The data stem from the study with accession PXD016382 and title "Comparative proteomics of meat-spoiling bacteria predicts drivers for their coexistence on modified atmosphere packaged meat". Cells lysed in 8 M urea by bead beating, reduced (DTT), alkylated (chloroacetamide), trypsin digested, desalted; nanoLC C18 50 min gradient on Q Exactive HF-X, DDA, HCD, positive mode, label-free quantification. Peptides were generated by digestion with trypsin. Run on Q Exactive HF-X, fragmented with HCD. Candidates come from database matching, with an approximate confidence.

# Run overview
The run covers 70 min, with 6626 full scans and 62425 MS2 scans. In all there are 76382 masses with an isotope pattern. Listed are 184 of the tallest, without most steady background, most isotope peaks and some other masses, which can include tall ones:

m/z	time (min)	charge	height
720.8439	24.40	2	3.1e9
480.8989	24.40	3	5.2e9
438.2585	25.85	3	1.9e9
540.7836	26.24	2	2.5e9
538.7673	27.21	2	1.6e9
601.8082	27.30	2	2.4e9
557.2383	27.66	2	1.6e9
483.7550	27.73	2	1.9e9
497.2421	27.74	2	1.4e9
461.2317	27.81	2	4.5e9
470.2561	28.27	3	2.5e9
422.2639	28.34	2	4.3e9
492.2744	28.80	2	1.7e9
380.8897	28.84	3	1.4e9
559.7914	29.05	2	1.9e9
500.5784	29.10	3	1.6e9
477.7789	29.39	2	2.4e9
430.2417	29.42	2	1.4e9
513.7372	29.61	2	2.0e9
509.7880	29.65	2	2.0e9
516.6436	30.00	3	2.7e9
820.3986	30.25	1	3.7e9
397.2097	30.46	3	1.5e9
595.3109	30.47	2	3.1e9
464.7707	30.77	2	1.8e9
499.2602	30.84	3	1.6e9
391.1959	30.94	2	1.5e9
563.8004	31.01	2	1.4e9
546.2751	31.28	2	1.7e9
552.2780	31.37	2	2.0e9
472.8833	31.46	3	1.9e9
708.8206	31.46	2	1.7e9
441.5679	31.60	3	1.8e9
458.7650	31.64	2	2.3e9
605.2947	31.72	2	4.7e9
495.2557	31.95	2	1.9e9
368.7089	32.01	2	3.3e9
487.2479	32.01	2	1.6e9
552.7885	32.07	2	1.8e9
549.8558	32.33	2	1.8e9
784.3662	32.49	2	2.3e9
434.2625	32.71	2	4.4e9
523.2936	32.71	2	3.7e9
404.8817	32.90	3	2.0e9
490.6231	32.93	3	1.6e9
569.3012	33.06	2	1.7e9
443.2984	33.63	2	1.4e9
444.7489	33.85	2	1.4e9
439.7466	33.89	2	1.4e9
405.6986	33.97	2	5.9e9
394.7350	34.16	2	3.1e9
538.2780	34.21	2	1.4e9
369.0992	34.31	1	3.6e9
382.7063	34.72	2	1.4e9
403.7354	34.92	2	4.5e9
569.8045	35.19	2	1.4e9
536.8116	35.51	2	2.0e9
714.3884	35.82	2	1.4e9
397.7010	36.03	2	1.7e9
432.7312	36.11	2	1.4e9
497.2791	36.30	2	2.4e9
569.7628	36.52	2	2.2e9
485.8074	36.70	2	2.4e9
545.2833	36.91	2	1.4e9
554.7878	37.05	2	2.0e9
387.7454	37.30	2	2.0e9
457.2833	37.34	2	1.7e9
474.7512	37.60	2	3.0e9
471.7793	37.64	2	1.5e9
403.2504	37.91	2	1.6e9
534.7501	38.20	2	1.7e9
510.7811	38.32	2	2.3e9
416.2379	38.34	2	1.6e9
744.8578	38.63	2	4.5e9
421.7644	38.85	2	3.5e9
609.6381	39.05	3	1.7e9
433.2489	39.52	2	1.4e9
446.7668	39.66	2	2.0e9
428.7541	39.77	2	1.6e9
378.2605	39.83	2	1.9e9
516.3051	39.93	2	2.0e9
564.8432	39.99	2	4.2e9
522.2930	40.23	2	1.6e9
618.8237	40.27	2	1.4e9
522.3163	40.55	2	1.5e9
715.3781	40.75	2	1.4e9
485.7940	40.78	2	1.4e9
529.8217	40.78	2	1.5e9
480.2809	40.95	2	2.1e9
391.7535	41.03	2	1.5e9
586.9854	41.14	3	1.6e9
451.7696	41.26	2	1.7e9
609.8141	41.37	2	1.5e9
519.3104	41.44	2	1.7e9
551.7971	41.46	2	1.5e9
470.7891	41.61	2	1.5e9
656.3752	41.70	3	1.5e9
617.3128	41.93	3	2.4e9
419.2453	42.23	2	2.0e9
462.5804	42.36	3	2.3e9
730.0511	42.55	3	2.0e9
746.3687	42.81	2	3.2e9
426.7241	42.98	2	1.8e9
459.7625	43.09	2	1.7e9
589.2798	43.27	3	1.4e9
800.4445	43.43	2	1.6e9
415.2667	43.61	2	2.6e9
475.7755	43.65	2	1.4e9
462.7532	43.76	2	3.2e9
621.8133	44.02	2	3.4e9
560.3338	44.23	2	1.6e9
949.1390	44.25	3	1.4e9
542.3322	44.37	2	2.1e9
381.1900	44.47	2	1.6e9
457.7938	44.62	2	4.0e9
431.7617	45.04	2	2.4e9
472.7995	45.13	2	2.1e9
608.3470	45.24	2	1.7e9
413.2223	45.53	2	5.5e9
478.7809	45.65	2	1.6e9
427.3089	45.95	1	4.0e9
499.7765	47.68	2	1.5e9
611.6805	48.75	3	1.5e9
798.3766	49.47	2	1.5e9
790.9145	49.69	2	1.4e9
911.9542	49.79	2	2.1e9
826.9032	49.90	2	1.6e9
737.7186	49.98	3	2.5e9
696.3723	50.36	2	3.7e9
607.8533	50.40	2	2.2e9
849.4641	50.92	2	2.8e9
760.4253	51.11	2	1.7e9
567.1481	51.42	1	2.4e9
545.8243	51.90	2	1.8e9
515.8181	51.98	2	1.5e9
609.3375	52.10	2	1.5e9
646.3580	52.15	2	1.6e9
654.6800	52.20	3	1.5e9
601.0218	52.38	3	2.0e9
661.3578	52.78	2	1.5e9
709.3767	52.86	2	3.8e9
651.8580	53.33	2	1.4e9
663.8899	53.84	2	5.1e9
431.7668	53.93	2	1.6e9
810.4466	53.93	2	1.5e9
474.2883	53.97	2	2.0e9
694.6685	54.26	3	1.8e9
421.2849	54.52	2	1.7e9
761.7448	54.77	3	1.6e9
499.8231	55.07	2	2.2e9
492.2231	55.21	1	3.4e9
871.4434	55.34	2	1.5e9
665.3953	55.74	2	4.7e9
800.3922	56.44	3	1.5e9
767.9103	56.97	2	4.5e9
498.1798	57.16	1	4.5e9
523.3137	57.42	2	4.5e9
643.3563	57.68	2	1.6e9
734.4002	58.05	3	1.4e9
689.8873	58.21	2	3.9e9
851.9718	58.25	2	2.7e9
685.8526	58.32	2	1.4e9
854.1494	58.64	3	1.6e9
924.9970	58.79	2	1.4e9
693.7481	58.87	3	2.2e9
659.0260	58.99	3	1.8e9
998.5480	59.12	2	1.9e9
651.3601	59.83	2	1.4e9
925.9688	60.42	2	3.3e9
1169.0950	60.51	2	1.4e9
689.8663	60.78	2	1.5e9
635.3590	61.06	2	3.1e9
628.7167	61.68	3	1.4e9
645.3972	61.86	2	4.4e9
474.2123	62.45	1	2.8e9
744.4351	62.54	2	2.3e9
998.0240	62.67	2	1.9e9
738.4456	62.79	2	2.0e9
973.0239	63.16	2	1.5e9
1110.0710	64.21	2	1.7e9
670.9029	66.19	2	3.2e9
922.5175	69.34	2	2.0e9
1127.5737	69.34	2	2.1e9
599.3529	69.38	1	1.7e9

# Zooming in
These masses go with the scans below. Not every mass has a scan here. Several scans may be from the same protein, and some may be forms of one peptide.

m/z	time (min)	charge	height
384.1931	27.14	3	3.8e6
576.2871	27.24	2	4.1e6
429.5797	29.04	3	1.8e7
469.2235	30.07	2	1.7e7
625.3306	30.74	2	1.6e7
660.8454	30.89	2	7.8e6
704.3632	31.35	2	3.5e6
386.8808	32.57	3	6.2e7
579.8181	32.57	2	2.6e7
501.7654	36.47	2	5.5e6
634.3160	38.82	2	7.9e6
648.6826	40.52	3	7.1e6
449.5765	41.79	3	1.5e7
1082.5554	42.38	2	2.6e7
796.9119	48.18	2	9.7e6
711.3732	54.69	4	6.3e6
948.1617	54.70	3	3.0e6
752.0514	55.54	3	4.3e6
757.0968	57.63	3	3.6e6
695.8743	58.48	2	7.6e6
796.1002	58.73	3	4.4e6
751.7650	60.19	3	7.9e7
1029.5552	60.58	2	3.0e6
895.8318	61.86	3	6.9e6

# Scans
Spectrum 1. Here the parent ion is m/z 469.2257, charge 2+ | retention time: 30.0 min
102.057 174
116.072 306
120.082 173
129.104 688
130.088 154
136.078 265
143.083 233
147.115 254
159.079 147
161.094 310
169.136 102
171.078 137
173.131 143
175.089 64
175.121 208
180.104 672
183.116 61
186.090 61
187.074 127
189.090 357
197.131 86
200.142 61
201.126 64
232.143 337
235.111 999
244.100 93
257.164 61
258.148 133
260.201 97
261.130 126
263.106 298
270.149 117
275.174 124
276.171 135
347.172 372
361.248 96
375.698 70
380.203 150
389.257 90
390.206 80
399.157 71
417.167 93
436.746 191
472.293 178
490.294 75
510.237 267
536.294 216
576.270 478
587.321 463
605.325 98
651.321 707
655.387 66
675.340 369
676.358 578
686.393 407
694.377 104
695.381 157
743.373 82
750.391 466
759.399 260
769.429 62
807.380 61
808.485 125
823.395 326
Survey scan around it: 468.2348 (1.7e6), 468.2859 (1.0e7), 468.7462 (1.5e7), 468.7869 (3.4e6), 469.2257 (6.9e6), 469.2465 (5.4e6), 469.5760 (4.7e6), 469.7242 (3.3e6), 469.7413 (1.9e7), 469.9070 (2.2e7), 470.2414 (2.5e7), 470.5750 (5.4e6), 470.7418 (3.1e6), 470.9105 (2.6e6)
Peptide: DFVGEDQK (0.99)
From: Ribonuclease Z (rnz, A0AAW9K7B1)
What each peak is:
147.115 → y1
275.174 → y2
390.206 → y3
576.270 → y5
675.340 → y6
263.106 → b2
129.104 → y1-H2O
130.088 → y1-NH3
257.164 → y2-H2O
258.148 → y2-NH3
235.111 → a2
102.057 → immonium E
120.082 → immonium F

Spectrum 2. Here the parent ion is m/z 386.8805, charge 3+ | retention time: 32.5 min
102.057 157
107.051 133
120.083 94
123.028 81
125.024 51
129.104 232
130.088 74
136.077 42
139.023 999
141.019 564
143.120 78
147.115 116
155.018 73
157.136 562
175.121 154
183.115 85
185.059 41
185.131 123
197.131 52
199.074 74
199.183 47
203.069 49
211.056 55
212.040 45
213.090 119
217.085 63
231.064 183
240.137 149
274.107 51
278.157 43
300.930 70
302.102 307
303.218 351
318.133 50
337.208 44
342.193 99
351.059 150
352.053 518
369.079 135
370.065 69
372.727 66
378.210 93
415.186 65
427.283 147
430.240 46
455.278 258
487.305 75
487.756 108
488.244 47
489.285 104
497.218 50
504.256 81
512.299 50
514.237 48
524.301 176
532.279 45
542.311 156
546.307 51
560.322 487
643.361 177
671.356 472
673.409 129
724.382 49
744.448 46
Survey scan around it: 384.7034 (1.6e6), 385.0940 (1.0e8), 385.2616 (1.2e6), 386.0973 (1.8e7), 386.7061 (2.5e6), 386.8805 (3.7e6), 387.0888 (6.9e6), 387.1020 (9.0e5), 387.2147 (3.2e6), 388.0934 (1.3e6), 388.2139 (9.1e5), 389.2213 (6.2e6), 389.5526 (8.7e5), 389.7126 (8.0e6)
Peptide: ALDDAIAADKR (0.99)
From: Trypsin-like peptidase domain-containing protein (RAK27_14345, A0AAW9KCJ5)
What each peak is:
175.121 → y1
303.218 → y2
489.285 → y4
560.322 → y5
673.409 → y6
337.208 → y6++
744.448 → y7
372.727 → y7++
430.240 → y8++
487.756 → y9++
185.131 → b2
415.186 → b4
542.311 → y5-H2O
157.136 → a2
302.102 → internal DDA

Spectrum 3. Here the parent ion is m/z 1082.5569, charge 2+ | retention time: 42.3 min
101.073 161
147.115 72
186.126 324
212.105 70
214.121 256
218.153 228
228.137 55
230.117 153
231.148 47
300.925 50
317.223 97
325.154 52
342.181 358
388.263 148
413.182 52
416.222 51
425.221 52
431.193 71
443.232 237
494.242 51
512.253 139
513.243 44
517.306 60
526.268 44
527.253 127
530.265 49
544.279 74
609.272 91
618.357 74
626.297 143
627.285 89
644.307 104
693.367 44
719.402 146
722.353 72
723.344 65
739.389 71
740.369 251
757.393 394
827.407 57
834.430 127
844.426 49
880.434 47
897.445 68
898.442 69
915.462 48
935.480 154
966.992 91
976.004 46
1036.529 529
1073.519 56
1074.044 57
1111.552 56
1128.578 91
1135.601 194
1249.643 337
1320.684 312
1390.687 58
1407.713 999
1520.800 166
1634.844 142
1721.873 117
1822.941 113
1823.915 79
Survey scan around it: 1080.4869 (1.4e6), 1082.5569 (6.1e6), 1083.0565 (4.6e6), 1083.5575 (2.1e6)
Peptide: NVQTSNISANVTTDTTEAVAK (0.99)
From: Trypsin-like peptidase domain-containing protein (RAK27_14345, A0AAW9KCJ5)
What each peak is:
147.115 → y1
218.153 → y2
317.223 → y3
388.263 → y4
517.306 → y5
618.357 → y6
719.402 → y7
834.430 → y8
935.480 → y9
1036.529 → y10
1135.601 → y11
1249.643 → y12
1320.684 → y13
1407.713 → y14
1520.800 → y15
1634.844 → y16
1721.873 → y17
1822.941 → y18
976.004 → y19++
214.121 → b2
342.181 → b3
443.232 → b4
530.265 → b5
644.307 → b6
757.393 → b7
844.426 → b8
915.462 → b9
1128.578 → b11
1390.687 → y14-NH3
966.992 → y19-H2O++
325.154 → b3-NH3
425.221 → b4-H2O
512.253 → b5-H2O
626.297 → b6-H2O
627.285 → b6-NH3
739.389 → b7-H2O
740.369 → b7-NH3
827.407 → b8-NH3
897.445 → b9-H2O
898.442 → b9-NH3
1111.552 → b11-NH3
186.126 → a2
1074.044 → p-NH3++
212.105 → internal QT-H2O
228.137 → internal VQ
230.117 → internal QT
416.222 → internal VQTS
431.193 → internal QTSN
101.073 → immonium Q

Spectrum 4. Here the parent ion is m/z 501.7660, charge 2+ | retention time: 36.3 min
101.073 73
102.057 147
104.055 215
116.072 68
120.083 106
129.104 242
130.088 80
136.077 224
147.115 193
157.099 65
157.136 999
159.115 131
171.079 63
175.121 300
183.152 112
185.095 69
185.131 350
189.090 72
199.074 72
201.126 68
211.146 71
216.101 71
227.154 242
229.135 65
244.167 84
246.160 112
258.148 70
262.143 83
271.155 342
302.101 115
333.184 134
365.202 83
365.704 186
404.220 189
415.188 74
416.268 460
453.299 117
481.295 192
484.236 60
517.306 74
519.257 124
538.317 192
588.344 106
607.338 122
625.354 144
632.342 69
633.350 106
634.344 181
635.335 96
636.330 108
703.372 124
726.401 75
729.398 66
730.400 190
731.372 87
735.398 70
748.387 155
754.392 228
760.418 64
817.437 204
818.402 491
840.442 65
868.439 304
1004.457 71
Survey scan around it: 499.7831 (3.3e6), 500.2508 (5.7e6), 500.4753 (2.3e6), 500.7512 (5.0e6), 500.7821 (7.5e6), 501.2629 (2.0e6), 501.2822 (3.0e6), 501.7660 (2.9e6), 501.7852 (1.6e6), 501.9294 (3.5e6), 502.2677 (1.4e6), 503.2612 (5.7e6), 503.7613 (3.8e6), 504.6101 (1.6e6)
Relative to scan 2, the neutral mass is about 156.10 Da lighter. The peaks in common include that scan's b2 and b4. Shifted by that mass: scan 2's y2 to 147.115 (y1 here), y4 to 333.184 (y3 here), y5 to 404.220 (y4 here), y6 to 517.306 (y5 here), y7 to 588.344 (y6 here).
Peptide: ALDDAIAADK (0.99)
From: Trypsin-like peptidase domain-containing protein (RAK27_14345, A0AAW9KCJ5)
What each peak is:
147.115 → y1
262.143 → y2
333.184 → y3
404.220 → y4
517.306 → y5
588.344 → y6
703.372 → y7
818.402 → y8
185.131 → b2
415.188 → b4
129.104 → y1-H2O
130.088 → y1-NH3
157.136 → a2
302.101 → internal DDA
Apparently also in the isolation window: RNPIGSENMSGLAR (3+, m/z 501.26): y1 175.121, y2 246.160, b2 271.155, y4 416.268, b4 481.295, b5 538.317, b6 625.354, y6 634.344, y7 748.387, b7 754.392, b8 868.439

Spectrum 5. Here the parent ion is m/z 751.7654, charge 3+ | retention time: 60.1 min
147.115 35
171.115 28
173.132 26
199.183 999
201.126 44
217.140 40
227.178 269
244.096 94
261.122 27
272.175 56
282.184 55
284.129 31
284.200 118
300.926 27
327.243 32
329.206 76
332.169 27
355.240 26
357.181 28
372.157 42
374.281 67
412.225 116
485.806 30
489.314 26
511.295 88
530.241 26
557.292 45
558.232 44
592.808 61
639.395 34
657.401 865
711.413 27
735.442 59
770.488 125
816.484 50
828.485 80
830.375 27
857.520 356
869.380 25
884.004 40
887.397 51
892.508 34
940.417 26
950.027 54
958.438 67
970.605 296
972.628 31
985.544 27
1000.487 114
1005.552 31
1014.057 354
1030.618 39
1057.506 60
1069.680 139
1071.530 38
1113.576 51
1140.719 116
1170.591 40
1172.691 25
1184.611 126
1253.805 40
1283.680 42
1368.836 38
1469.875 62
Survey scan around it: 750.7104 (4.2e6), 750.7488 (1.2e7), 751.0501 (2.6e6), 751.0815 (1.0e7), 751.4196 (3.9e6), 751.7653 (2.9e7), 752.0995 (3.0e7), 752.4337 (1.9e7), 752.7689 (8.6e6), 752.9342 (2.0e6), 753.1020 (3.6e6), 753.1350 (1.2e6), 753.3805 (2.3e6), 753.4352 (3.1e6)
Peptide: LIGADQWTDLAVLSIPADKVK (0.99)
From: Trypsin-like peptidase domain-containing protein (RAK27_14345, A0AAW9KCJ5)
What each peak is:
147.115 → y1
374.281 → y3
489.314 → y4
657.401 → y6
329.206 → y6++
770.488 → y7
857.520 → y8
970.605 → y9
485.806 → y9++
1069.680 → y10
1140.719 → y11
1253.805 → y12
1368.836 → y13
1469.875 → y14
735.442 → y14++
828.485 → y15++
892.508 → y16++
950.027 → y17++
985.544 → y18++
1014.057 → y19++
227.178 → b2
284.200 → b3
355.240 → b4
1000.487 → b9
1113.576 → b10
1184.611 → b11
1283.680 → b12
639.395 → y6-H2O
884.004 → y16-NH3++
1005.552 → y19-NH3++
199.183 → a2
327.243 → a4
171.115 → internal IG
173.132 → internal LS-CO
201.126 → internal LS
244.096 → internal DQ
282.184 → internal IPA
284.129 → internal PAD
357.181 → internal IGAD
372.157 → internal GADQ
412.225 → internal PADK
511.295 → internal PADKV
Apparently also in the isolation window: AIM[Oxidation]AATLGNLFIPR (2+, m/z 752.43): y2 272.175, b3 332.169, y7 816.484, y9 1030.618, y11 1172.691

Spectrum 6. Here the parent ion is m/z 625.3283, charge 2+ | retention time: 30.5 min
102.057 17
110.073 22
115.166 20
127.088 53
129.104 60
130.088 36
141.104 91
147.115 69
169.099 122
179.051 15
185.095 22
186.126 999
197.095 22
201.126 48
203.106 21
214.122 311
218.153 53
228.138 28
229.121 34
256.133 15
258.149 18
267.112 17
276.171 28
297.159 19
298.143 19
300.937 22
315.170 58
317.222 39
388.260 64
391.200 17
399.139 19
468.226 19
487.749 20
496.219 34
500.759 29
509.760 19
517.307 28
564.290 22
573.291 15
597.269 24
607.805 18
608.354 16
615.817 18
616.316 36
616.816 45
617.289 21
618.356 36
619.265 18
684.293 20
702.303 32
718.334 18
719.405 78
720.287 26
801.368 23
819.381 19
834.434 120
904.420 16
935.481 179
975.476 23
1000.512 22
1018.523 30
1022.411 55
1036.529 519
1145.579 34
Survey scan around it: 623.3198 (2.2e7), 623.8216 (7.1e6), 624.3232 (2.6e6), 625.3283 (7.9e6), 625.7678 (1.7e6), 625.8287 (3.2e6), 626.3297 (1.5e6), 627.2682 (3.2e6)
Relative to scan 3, the neutral mass is about 914.46 Da lighter. Recurring here: that scan's y3, y4, y5, y6, y7, y8, y9 and y10.
Peptide: NVTTDTTEAVAK (0.99)
From: Trypsin-like peptidase domain-containing protein (RAK27_14345, A0AAW9KCJ5)
What each peak is:
147.115 → y1
218.153 → y2
317.222 → y3
388.260 → y4
517.307 → y5
618.356 → y6
719.405 → y7
834.434 → y8
935.481 → y9
1036.529 → y10
214.122 → b2
315.170 → b3
129.104 → y1-H2O
130.088 → y1-NH3
201.126 → y2-NH3
1018.523 → y10-H2O
509.760 → y10-H2O++
197.095 → b2-NH3
297.159 → b3-H2O
298.143 → b3-NH3
186.126 → a2
616.316 → p-H2O++
616.816 → p-NH3++
185.095 → internal TT-H2O
203.106 → internal TT
102.057 → immonium E

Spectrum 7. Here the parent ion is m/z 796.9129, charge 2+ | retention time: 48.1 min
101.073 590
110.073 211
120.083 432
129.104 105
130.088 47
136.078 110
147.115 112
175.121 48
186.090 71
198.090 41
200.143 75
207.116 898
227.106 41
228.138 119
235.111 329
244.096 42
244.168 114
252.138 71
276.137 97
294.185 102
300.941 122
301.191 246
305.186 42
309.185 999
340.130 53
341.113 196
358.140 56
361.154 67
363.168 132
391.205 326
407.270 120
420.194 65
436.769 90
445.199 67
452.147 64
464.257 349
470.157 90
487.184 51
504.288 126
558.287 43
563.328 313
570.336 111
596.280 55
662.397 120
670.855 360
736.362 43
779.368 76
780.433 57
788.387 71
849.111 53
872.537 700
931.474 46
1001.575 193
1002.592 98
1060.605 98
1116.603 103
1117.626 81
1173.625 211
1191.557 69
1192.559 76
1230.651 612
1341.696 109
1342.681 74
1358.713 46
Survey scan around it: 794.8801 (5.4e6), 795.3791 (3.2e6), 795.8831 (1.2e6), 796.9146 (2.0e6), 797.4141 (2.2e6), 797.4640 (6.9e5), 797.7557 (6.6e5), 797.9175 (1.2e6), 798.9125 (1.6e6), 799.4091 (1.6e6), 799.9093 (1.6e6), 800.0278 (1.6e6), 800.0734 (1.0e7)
Peptide: SFQGGDEPLVVYGPK (0.99)
From: Ribonuclease Z (rnz, A0AAW9K7B1)
What each peak is:
147.115 → y1
244.168 → y2
301.191 → y3
464.257 → y4
563.328 → y5
662.397 → y6
872.537 → y8
436.769 → y8++
1001.575 → y9
1116.603 → y10
1173.625 → y11
1230.651 → y12
1358.713 → y13
235.111 → b2
363.168 → b3
420.194 → b4
129.104 → y1-H2O
130.088 → y1-NH3
1341.696 → y13-NH3
670.855 → y13-H2O++
207.116 → a2
788.387 → p-NH3++
186.090 → internal QG
227.106 → internal EP
276.137 → internal FQ
358.140 → internal QGGD
101.073 → immonium Q
120.083 → immonium F
136.078 → immonium Y

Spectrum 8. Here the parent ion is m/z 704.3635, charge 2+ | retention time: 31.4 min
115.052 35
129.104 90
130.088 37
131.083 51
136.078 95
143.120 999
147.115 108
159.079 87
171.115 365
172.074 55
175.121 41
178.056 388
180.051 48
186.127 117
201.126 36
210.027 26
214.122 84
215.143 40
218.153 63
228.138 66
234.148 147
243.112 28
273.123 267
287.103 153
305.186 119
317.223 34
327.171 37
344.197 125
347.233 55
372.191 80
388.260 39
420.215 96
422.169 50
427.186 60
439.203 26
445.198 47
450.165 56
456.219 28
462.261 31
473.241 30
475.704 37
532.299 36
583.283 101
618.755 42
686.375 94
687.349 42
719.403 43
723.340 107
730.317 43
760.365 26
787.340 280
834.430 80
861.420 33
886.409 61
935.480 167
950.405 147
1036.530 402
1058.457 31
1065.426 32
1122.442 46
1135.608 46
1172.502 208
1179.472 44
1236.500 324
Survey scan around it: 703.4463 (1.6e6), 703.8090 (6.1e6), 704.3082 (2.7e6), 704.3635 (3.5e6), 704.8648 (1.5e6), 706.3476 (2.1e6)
Compared with scan 6, the neutral mass is about 158.07 Da heavier. Shared peaks include scan 6's y1, y2, y3, y4, y7, y8, y9 and y10. Shifted by that mass: that scan's b2 to 372.191 (b4 here), b3 to 473.241 (b5 here).
Peptide: SANVTTDTTEAVAK (0.99)
From: Trypsin-like peptidase domain-containing protein (RAK27_14345, A0AAW9KCJ5)
What each peak is:
147.115 → y1
218.153 → y2
317.223 → y3
388.260 → y4
719.403 → y7
834.430 → y8
935.480 → y9
1036.530 → y10
1135.608 → y11
159.079 → b2
273.123 → b3
372.191 → b4
473.241 → b5
129.104 → y1-H2O
130.088 → y1-NH3
201.126 → y2-NH3
456.219 → b5-NH3
131.083 → a2
344.197 → a4

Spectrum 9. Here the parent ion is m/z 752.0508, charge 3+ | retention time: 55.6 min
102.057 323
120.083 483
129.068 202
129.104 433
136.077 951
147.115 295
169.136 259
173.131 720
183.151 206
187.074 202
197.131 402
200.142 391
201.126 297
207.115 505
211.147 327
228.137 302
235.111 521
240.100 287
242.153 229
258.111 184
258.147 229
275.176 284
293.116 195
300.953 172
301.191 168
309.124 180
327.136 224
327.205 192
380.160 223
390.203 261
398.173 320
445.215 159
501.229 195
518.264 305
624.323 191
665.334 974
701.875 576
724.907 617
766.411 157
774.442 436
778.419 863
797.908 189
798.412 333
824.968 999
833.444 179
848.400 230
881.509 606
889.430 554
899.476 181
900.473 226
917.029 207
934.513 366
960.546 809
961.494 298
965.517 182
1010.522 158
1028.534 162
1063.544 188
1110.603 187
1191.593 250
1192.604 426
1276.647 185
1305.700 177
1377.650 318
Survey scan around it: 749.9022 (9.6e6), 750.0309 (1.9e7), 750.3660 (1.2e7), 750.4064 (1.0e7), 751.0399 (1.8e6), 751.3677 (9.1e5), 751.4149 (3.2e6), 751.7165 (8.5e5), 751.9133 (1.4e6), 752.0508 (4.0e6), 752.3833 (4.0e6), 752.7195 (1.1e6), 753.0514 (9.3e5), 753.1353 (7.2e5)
Peptide: YALSFHEITEEGVLFQDQK (0.99)
From: Ribonuclease Z (rnz, A0AAW9K7B1)
What each peak is:
147.115 → y1
275.176 → y2
390.203 → y3
518.264 → y4
665.334 → y5
778.419 → y6
934.513 → y8
1192.604 → y10
1010.522 → y17++
235.111 → b2
848.400 → b7
961.494 → b8
1191.593 → b10
1377.650 → b12
129.104 → y1-H2O
258.147 → y2-NH3
207.115 → a2
102.057 → immonium E
120.083 → immonium F
136.077 → immonium Y

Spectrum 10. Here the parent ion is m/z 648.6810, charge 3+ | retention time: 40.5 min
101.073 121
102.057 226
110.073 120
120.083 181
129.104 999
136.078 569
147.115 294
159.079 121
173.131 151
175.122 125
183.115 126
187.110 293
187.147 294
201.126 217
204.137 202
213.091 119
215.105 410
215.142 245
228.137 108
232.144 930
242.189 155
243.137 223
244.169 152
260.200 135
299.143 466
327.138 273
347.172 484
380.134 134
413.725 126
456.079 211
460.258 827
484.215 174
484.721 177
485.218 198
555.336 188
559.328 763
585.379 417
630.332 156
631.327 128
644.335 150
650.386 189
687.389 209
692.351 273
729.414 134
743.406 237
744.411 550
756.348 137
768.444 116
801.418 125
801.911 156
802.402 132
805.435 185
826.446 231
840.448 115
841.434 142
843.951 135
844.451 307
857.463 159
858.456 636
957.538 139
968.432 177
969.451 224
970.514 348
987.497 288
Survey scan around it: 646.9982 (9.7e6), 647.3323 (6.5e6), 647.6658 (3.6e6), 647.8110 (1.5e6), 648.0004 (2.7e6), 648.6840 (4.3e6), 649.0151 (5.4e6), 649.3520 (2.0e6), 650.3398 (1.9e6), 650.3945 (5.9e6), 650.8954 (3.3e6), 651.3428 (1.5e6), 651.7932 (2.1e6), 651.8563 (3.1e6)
Peptide: IKN[Deamidated]GETVTLENGQVIDGR (0.90)
From: Ribonuclease Z (rnz, A0AAW9K7B1)
What each peak is:
175.122 → y1
232.144 → y2
347.172 → y3
460.258 → y4
559.328 → y5
687.389 → y6
744.411 → y7
858.456 → y8
987.497 → y9
242.189 → b2
644.335 → b6
743.406 → b7
844.451 → b8
957.538 → b9
840.448 → y8-H2O
841.434 → y8-NH3
826.446 → b8-H2O
413.725 → b8-H2O++
101.073 → immonium Q
102.057 → immonium E

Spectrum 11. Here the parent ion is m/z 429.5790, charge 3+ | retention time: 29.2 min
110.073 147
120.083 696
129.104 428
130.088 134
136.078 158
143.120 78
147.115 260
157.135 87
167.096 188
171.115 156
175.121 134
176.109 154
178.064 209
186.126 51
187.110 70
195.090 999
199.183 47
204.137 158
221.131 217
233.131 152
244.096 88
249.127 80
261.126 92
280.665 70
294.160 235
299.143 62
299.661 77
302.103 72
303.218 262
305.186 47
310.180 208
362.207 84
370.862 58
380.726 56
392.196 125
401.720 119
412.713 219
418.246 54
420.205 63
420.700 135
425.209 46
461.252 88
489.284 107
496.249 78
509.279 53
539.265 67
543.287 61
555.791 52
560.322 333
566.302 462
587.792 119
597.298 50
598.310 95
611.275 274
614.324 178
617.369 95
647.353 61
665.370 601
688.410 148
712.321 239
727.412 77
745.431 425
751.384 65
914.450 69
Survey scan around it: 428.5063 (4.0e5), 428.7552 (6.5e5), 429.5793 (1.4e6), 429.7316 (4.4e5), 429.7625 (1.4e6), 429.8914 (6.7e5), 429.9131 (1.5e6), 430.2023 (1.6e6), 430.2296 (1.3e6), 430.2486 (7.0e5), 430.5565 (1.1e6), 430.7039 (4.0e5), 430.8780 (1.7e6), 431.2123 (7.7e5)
Against scan 2, the neutral mass is about 128.10 Da heavier. The peaks in common include scan 2's y1, y2, y4 and y5. Shifted by that mass: scan 2's b4 to 543.287 (b5 here).
Peptide: KALDDAIAADKR (0.90)
From: Trypsin-like peptidase domain-containing protein (RAK27_14345, A0AAW9KCJ5)
What each peak is:
175.121 → y1
303.218 → y2
418.246 → y3
489.284 → y4
560.322 → y5
280.665 → y5++
543.287 → b5
614.324 → b6
727.412 → b7
597.298 → b6-NH3
Apparently also in the isolation window: FTDADYK (2+, m/z 430.20): y1 147.115, b2 249.127, y2 310.180, y3 425.209, y4 496.249, y5 611.275, y6 712.321

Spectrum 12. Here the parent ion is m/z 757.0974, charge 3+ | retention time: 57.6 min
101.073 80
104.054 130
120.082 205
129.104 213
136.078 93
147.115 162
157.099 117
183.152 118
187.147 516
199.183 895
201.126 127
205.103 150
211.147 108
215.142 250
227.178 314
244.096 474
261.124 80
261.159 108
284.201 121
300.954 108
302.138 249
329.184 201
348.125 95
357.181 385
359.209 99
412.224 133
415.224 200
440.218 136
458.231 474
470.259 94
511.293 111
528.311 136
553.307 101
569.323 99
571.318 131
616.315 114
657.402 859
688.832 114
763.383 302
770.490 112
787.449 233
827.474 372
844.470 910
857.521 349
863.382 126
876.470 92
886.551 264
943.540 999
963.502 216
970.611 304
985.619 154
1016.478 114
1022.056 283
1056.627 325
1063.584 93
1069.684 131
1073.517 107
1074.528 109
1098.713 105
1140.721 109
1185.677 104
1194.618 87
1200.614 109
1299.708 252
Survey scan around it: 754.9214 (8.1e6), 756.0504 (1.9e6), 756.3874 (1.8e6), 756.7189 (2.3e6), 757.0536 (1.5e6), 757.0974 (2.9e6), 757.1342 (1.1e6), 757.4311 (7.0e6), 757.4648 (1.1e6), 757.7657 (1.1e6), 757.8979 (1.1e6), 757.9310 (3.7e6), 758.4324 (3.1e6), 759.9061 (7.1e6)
Against scan 5, the neutral mass is about 16.00 Da heavier. Recurring here: that scan's b3, y1, y6, y7, y8, y9, y10 and y11. Shifted by that mass, divided by the ion's charge: scan 5's b9 to 1016.478, b11 to 1200.614, y19++ to 1022.056.
Peptide: LIGADQW[Oxidation]TDLAVLSIPADKVK (0.70)
From: Trypsin-like peptidase domain-containing protein (RAK27_14345, A0AAW9KCJ5), if the peptide is right
What each peak is:
147.115 → y1
657.402 → y6
770.490 → y7
857.521 → y8
970.611 → y9
1069.684 → y10
1140.721 → y11
1022.056 → y19++
227.178 → b2
284.201 → b3
1016.478 → b9
1200.614 → b11
129.104 → y1-H2O
827.474 → y15-H2O++
199.183 → a2
244.096 → internal GAD
357.181 → internal IGAD
412.224 → internal PADK
511.293 → internal PADKV
101.073 → immonium Q

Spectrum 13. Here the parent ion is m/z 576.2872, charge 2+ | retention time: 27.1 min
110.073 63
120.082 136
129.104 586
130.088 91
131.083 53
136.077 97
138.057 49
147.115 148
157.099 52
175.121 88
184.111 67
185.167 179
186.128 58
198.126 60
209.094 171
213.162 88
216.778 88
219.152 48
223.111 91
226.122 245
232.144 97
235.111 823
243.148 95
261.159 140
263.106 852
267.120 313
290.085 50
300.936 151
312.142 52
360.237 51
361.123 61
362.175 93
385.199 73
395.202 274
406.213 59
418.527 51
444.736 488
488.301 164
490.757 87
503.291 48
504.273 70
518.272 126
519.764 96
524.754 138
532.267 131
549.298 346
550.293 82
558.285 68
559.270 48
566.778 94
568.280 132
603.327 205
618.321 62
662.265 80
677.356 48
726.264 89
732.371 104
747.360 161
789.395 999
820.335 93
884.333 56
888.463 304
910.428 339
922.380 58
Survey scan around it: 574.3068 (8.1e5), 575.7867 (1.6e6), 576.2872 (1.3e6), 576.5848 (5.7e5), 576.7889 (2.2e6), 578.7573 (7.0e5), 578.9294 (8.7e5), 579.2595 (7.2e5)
Peptide: DFVGEDQKGR isolated at M+1 (0.99)
From: Ribonuclease Z (rnz, A0AAW9K7B1)
What each peak is:
175.121 → y1
232.144 → y2
360.237 → y3
488.301 → y4
603.327 → y5
732.371 → y6
789.395 → y7
395.202 → y7++
888.463 → y8
444.736 → y8++
518.272 → y9++
263.106 → b2
362.175 → b3
235.111 → a2
566.778 → p-H2O++
129.104 → internal VG-CO
157.099 → internal VG
186.128 → internal KG
120.082 → immonium F

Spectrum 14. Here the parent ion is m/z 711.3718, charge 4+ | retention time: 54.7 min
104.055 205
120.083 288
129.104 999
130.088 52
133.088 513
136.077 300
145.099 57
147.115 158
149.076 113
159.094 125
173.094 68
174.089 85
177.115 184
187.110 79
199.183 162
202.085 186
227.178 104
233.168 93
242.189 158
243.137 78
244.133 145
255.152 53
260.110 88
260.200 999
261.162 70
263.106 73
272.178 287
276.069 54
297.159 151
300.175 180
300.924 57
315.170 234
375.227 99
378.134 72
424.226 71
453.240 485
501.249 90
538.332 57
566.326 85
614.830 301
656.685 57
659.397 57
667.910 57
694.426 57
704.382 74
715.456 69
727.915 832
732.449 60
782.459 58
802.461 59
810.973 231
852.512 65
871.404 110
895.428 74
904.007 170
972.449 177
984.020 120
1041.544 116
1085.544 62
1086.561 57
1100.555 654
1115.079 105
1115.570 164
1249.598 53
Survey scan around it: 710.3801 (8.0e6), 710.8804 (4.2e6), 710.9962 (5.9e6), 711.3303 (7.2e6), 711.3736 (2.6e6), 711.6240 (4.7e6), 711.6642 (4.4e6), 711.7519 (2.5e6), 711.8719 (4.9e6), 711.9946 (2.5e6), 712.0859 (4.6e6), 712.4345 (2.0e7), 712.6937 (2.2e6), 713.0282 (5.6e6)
Peptide: NSIWLFDC[Carbamidomethyl]GEGTQQQILHTTLKPR (0.99)
From: Ribonuclease Z (rnz, A0AAW9K7B1)
What each peak is:
272.178 → y2
715.456 → y6
852.512 → y7
667.910 → y11++
782.459 → y13++
810.973 → y14++
904.007 → y16++
984.020 → y17++
1041.544 → y18++
1115.079 → y19++
202.085 → b2
315.170 → b3
501.249 → b4
255.152 → y2-NH3
659.397 → y11-NH3++
802.461 → y14-NH3++
297.159 → b3-H2O
174.089 → a2
120.083 → immonium F
159.094 → immonium W

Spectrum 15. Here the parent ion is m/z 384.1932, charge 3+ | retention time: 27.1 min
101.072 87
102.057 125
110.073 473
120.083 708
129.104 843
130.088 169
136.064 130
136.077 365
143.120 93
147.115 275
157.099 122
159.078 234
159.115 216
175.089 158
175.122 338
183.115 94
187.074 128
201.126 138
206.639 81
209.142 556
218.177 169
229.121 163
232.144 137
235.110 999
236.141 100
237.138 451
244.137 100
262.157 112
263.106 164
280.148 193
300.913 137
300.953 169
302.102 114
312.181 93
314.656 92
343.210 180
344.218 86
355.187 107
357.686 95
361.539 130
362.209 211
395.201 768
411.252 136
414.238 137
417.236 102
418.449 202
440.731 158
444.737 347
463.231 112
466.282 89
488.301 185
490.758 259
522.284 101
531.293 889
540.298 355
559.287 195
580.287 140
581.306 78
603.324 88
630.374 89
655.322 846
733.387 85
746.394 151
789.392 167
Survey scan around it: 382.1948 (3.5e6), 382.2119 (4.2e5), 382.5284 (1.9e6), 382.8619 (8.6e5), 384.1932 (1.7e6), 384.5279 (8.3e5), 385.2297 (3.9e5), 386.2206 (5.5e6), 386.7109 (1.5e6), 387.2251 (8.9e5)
Compared with scan 1, the neutral mass is about 213.12 Da heavier. Shared peaks include scan 1's b2. Moved by the same mass: that scan's y2 to 488.301 (y4 here), y3 to 603.324 (y5 here), y5 to 789.392 (y7 here).
Peptide: DFVGEDQKGR (0.99)
From: Ribonuclease Z (rnz, A0AAW9K7B1)
What each peak is:
175.122 → y1
232.144 → y2
488.301 → y4
603.324 → y5
789.392 → y7
395.201 → y7++
444.737 → y8++
263.106 → b2
343.210 → y3-NH3
236.141 → y4-NH3++
357.686 → y6-H2O++
235.110 → a2
302.102 → internal GED
101.072 → immonium Q
102.057 → immonium E
120.083 → immonium F

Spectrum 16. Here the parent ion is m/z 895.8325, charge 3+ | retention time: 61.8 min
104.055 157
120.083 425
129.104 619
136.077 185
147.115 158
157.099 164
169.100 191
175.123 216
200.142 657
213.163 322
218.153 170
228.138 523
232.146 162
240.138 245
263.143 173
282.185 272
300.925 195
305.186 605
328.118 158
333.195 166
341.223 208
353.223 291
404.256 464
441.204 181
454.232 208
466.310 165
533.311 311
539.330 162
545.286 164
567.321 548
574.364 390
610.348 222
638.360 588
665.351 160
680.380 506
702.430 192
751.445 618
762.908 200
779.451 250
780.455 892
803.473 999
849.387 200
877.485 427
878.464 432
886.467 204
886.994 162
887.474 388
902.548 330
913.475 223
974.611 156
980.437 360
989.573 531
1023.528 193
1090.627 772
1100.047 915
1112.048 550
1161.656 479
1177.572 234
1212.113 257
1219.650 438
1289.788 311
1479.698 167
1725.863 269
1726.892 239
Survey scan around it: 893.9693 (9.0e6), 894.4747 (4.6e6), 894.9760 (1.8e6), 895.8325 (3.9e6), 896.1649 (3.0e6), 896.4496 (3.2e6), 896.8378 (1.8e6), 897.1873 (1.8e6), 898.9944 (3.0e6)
Peptide: VGEPAIAIGSPLGTNFATSVTQGIVSAK (0.99)
From: Trypsin-like peptidase domain-containing protein (RAK27_14345, A0AAW9KCJ5)
What each peak is:
147.115 → y1
218.153 → y2
305.186 → y3
404.256 → y4
574.364 → y6
702.430 → y7
803.473 → y8
902.548 → y9
989.573 → y10
1090.627 → y11
1161.656 → y12
157.099 → b2
454.232 → b5
567.321 → b6
638.360 → b7
751.445 → b8
200.142 → y2-H2O
886.994 → y18-H2O++
877.485 → b10-H2O
129.104 → a2
539.330 → a6
169.100 → internal PA
213.163 → internal IV
282.185 → internal PAI
353.223 → internal PAIA
466.310 → internal PAIAI
120.083 → immonium F

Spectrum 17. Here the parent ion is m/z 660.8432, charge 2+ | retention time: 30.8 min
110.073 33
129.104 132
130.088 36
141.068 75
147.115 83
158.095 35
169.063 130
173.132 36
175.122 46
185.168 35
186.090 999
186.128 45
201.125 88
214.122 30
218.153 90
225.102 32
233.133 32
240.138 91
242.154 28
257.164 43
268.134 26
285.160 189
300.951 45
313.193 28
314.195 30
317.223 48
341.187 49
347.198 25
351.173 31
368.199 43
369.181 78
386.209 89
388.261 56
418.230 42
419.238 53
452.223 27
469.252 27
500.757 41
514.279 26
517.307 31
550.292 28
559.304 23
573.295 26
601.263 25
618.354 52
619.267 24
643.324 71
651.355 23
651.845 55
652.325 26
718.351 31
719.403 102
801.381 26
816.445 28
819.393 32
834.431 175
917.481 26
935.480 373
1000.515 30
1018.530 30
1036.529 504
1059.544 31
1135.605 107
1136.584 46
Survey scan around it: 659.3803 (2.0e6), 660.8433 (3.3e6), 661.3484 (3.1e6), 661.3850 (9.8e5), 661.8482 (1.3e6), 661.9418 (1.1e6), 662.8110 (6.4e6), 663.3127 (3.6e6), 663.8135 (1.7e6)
Compared with scan 6, the neutral mass is about 71.03 Da heavier. Recurring here: scan 6's y3, y4, y5, y6, y7, y8, y9 and y10. Shifted by that mass: scan 6's b2 to 285.160 (b3 here), b3 to 386.209 (b4 here).
Peptide: ANVTTDTTEAVAK (0.99)
From: Trypsin-like peptidase domain-containing protein (RAK27_14345, A0AAW9KCJ5)
What each peak is:
147.115 → y1
218.153 → y2
317.223 → y3
388.261 → y4
517.307 → y5
618.354 → y6
719.403 → y7
834.431 → y8
935.480 → y9
1036.529 → y10
1135.605 → y11
186.090 → b2
285.160 → b3
386.209 → b4
129.104 → y1-H2O
130.088 → y1-NH3
201.125 → y2-NH3
169.063 → b2-NH3
268.134 → b3-NH3
368.199 → b4-H2O
369.181 → b4-NH3
469.252 → b5-H2O
158.095 → a2
257.164 → a3
651.845 → p-H2O++
652.325 → p-NH3++
186.128 → internal NV-CO
214.122 → internal NV
242.154 → internal AVA

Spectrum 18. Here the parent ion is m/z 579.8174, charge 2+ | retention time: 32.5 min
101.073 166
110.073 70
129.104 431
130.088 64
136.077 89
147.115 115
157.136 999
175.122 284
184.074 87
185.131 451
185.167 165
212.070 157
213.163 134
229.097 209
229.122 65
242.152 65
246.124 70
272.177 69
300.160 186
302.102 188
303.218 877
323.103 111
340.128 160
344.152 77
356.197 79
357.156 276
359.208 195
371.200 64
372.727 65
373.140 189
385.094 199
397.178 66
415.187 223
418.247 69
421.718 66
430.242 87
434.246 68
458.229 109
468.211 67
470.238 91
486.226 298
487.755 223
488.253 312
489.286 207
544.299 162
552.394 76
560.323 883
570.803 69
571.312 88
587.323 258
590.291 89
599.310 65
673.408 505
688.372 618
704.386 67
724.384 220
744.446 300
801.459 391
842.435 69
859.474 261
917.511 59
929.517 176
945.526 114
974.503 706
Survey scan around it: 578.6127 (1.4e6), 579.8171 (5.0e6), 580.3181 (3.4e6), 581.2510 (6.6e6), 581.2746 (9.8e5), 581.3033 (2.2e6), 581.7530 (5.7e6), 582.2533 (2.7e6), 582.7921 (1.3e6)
Same neutral mass as scan 2, at another charge and at about the same time. Recurring here: scan 2's y2, y4, y5, y6, y7, y7++, y8++ and y9++.
Peptide: ALDDAIAADKR (0.99)
From: Trypsin-like peptidase domain-containing protein (RAK27_14345, A0AAW9KCJ5)
What each peak is:
175.122 → y1
303.218 → y2
418.247 → y3
489.286 → y4
560.323 → y5
673.408 → y6
744.446 → y7
372.727 → y7++
859.474 → y8
430.242 → y8++
974.503 → y9
487.755 → y9++
544.299 → y10++
185.131 → b2
300.160 → b3
415.187 → b4
486.226 → b5
599.310 → b6
397.178 → b4-H2O
468.211 → b5-H2O
157.136 → a2
458.229 → a5
229.122 → internal LD
302.102 → internal DDA
344.152 → internal LDD
371.200 → internal DAIA

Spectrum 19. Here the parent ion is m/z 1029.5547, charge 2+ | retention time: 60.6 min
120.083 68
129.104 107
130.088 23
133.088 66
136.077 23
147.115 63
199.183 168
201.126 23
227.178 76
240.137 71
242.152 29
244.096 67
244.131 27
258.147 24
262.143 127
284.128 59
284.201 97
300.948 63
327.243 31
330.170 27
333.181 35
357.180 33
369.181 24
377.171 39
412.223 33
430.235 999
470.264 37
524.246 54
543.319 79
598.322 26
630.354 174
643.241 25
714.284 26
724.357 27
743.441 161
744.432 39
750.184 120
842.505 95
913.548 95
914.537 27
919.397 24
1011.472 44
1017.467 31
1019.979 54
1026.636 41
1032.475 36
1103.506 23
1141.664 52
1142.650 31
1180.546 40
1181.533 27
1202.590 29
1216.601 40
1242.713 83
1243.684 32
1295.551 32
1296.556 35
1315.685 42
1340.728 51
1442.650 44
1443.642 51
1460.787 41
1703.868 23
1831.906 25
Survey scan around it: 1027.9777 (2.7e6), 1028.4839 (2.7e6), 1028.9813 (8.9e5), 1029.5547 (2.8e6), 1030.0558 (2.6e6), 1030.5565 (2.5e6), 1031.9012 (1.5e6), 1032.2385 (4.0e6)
Against scan 5, this peptide measures about 195.18 Da lighter. Recurring here: that scan's b2, b3 and y1.
Peptide: LIGADQW[Dioxidation]TDLAVLSIPADK (0.90)
From: Trypsin-like peptidase domain-containing protein (RAK27_14345, A0AAW9KCJ5)
What each peak is:
147.115 → y1
262.143 → y2
333.181 → y3
430.235 → y4
543.319 → y5
630.354 → y6
743.441 → y7
842.505 → y8
913.548 → y9
1026.636 → y10
1141.664 → y11
1242.713 → y12
1460.787 → y13
1703.868 → y15
227.178 → b2
284.201 → b3
470.264 → b5
598.322 → b6
1032.475 → b9
1216.601 → b11
1315.685 → b12
129.104 → y1-H2O
130.088 → y1-NH3
244.131 → y2-H2O
412.223 → y4-H2O
199.183 → a2
201.126 → internal LS
242.152 → internal IGA
244.096 → internal DQ
284.128 → internal PAD
330.170 → internal TDL
357.180 → internal IGAD

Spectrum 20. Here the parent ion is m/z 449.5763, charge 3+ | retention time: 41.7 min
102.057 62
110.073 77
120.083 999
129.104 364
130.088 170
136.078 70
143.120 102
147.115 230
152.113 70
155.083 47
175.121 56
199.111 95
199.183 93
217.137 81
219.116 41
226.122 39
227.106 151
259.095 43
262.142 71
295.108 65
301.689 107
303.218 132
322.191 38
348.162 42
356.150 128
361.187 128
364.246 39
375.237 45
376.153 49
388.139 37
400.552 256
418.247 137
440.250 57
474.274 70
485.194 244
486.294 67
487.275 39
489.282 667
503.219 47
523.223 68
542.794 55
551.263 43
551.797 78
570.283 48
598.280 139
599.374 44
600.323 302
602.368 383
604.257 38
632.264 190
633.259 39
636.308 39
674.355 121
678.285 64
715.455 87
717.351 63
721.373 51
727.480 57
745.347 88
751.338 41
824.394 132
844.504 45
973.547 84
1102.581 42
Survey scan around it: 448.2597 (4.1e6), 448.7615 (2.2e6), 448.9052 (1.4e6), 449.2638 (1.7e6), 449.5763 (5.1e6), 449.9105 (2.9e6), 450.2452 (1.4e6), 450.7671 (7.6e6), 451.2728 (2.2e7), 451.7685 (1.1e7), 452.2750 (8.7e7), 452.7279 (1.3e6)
Peptide: FPEEEILADRK (0.99)
From: Trypsin-like peptidase domain-containing protein (RAK27_14345, A0AAW9KCJ5)
What each peak is:
147.115 → y1
303.218 → y2
152.113 → y2++
418.247 → y3
489.282 → y4
602.368 → y5
301.689 → y5++
715.455 → y6
844.504 → y7
973.547 → y8
487.275 → y8++
1102.581 → y9
551.797 → y9++
600.323 → y10++
400.552 → y10+++
503.219 → b4
632.264 → b5
745.347 → b6
129.104 → y1-H2O
130.088 → y1-NH3
542.794 → y9-H2O++
217.137 → a2
717.351 → a6
199.111 → internal PE-CO
227.106 → internal PE
259.095 → internal EE
356.150 → internal PEE
388.139 → internal EEE
485.194 → internal PEEE
598.280 → internal PEEEI
102.057 → immonium E
120.083 → immonium F

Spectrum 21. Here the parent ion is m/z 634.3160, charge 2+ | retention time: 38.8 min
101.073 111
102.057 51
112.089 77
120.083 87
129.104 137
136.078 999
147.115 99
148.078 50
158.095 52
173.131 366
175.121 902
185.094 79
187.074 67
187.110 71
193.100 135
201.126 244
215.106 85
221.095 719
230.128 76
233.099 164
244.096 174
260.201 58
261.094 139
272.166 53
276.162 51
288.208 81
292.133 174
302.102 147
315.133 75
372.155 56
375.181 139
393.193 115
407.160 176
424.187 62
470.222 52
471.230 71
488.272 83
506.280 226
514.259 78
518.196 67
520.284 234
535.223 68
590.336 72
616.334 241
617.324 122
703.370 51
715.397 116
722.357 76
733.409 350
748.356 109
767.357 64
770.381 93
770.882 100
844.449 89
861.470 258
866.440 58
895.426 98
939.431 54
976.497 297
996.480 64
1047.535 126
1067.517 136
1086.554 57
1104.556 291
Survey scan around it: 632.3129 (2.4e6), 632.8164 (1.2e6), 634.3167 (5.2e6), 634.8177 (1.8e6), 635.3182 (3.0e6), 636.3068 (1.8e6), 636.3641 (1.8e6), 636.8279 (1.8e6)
Peptide: TVATFGNSDDIK (0.90)
From: Trypsin-like peptidase domain-containing protein (RAK27_14345, A0AAW9KCJ5)
What each peak is:
147.115 → y1
260.201 → y2
748.356 → y7
895.426 → y8
996.480 → y9
1067.517 → y10
201.126 → b2
272.166 → b3
520.284 → b5
129.104 → y1-H2O
173.131 → a2
120.083 → immonium F

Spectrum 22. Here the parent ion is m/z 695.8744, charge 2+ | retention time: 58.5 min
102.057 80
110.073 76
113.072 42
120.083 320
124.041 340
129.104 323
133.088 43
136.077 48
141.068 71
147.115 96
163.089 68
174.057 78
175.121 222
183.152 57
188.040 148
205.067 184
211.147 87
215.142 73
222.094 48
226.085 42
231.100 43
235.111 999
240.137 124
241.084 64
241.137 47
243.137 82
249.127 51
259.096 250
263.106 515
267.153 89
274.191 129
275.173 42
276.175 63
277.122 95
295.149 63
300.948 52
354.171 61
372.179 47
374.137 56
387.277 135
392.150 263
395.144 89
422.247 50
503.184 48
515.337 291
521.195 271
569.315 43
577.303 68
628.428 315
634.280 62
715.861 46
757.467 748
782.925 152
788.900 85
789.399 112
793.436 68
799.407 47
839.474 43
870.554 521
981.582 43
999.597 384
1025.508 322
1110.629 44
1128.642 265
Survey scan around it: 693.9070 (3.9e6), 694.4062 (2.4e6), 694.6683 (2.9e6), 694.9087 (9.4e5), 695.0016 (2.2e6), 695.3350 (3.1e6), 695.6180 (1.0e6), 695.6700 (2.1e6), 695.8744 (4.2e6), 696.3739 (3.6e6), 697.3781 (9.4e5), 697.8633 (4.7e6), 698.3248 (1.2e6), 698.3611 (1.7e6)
Peptide: DFEEIEIQLVR (0.99)
From: Ribonuclease Z (rnz, A0AAW9K7B1)
What each peak is:
175.121 → y1
274.191 → y2
387.277 → y3
515.337 → y4
628.428 → y5
757.467 → y6
870.554 → y7
999.597 → y8
1128.642 → y9
263.106 → b2
392.150 → b3
521.195 → b4
634.280 → b5
981.582 → y8-H2O
1110.629 → y9-H2O
374.137 → b3-H2O
503.184 → b4-H2O
235.111 → a2
215.142 → internal EI-CO
231.100 → internal EE-CO
241.084 → internal EE-H2O
243.137 → internal EI
249.127 → internal FE-CO
259.096 → internal EE
277.122 → internal FE
354.171 → internal EEI-H2O
372.179 → internal EEI
102.057 → immonium E
120.083 → immonium F

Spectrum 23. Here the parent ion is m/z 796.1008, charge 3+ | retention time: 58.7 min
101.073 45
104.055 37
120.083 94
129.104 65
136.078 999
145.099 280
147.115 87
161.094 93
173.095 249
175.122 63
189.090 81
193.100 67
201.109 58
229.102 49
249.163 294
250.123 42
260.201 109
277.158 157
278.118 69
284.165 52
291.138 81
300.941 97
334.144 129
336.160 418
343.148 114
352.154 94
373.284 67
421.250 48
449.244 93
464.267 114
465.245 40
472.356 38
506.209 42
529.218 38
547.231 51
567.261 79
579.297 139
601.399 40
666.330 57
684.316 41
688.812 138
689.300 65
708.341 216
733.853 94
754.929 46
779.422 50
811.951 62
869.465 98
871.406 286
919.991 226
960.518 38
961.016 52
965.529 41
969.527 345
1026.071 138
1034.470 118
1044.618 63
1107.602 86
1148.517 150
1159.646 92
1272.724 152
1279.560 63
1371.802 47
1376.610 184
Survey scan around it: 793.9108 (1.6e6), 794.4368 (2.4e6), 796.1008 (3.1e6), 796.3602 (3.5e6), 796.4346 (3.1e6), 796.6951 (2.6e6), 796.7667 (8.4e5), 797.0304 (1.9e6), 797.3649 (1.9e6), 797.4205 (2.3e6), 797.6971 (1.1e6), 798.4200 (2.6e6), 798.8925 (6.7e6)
Peptide: TAYIVTN[Deamidated]NHVIDGSDAIEVILK (0.85); alternatively TAYIVTNN[Deamidated]HVIDGSDAIEVILK (0.10)
Too few site-determining ions to place the modification firmly.
From: Trypsin-like peptidase domain-containing protein (RAK27_14345, A0AAW9KCJ5)
What each peak is (first sequence):
147.115 → y1
260.201 → y2
373.284 → y3
472.356 → y4
601.399 → y5
1159.646 → y11
1272.724 → y12
1371.802 → y13
754.929 → y14++
811.951 → y15++
869.465 → y16++
919.991 → y17++
969.527 → y18++
1026.071 → y19++
1107.602 → y20++
173.095 → b2
336.160 → b3
449.244 → b4
129.104 → y1-H2O
960.518 → y18-H2O++
961.016 → y18-NH3++
145.099 → a2
421.250 → a4
249.163 → internal YI-CO
277.158 → internal YI
464.267 → internal NHVI
136.078 → immonium Y

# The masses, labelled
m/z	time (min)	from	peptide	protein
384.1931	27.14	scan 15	DFVGEDQKGR	rnz
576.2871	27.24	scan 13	DFVGEDQKGR isolated at M+1	rnz
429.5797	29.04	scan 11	KALDDAIAADKR	Trypsin-like peptidase domain-containing protein (A0AAW9KCJ5)
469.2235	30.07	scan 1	DFVGEDQK	rnz
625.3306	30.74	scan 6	NVTTDTTEAVAK	Trypsin-like peptidase domain-containing protein (A0AAW9KCJ5)
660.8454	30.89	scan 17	ANVTTDTTEAVAK	Trypsin-like peptidase domain-containing protein (A0AAW9KCJ5)
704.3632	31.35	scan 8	SANVTTDTTEAVAK	Trypsin-like peptidase domain-containing protein (A0AAW9KCJ5)
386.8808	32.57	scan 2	ALDDAIAADKR	Trypsin-like peptidase domain-containing protein (A0AAW9KCJ5)
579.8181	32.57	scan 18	ALDDAIAADKR	Trypsin-like peptidase domain-containing protein (A0AAW9KCJ5)
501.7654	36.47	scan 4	ALDDAIAADK	Trypsin-like peptidase domain-containing protein (A0AAW9KCJ5)
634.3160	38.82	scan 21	TVATFGNSDDIK	Trypsin-like peptidase domain-containing protein (A0AAW9KCJ5)
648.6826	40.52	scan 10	IKN[Deamidated]GETVTLENGQVIDGR	rnz
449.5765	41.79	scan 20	FPEEEILADRK	Trypsin-like peptidase domain-containing protein (A0AAW9KCJ5)
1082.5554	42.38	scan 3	NVQTSNISANVTTDTTEAVAK	Trypsin-like peptidase domain-containing protein (A0AAW9KCJ5)
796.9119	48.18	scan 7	SFQGGDEPLVVYGPK	rnz
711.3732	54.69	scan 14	NSIWLFDC[Carbamidomethyl]GEGTQQQILHTTLKPR	rnz
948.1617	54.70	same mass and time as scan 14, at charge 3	NSIWLFDC[Carbamidomethyl]GEGTQQQILHTTLKPR	rnz
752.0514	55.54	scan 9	YALSFHEITEEGVLFQDQK	rnz
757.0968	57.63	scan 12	LIGADQW[Oxidation]TDLAVLSIPADKVK (uncertain)	Trypsin-like peptidase domain-containing protein (A0AAW9KCJ5), if the peptide is right
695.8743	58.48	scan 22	DFEEIEIQLVR	rnz
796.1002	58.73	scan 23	TAYIVTN[Deamidated]NHVIDGSDAIEVILK (site uncertain)	Trypsin-like peptidase domain-containing protein (A0AAW9KCJ5)
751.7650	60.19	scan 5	LIGADQWTDLAVLSIPADKVK	Trypsin-like peptidase domain-containing protein (A0AAW9KCJ5)
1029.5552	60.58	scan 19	LIGADQW[Dioxidation]TDLAVLSIPADK	Trypsin-like peptidase domain-containing protein (A0AAW9KCJ5)
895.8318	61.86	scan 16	VGEPAIAIGSPLGTNFATSVTQGIVSAK	Trypsin-like peptidase domain-containing protein (A0AAW9KCJ5)

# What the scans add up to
- Scans 1, 7, 9, 10, 13, 14, 15 and 22: 7 peptides of Ribonuclease Z (rnz, A0AAW9K7B1). These scans cover residues 31-54, 80-94, 113-131, 178-205 and 299-309 of its 312 residues.
- Scans 2, 3, 4, 5, 6, 8, 11, 16, 17, 18, 19, 20, 21 and 23: 13 peptides of Trypsin-like peptidase domain-containing protein (RAK27_14345, A0AAW9KCJ5). These scans cover residues 48-69, 176-196, 247-268 and 277-337 of its 524 residues. Scan 12 may belong here too.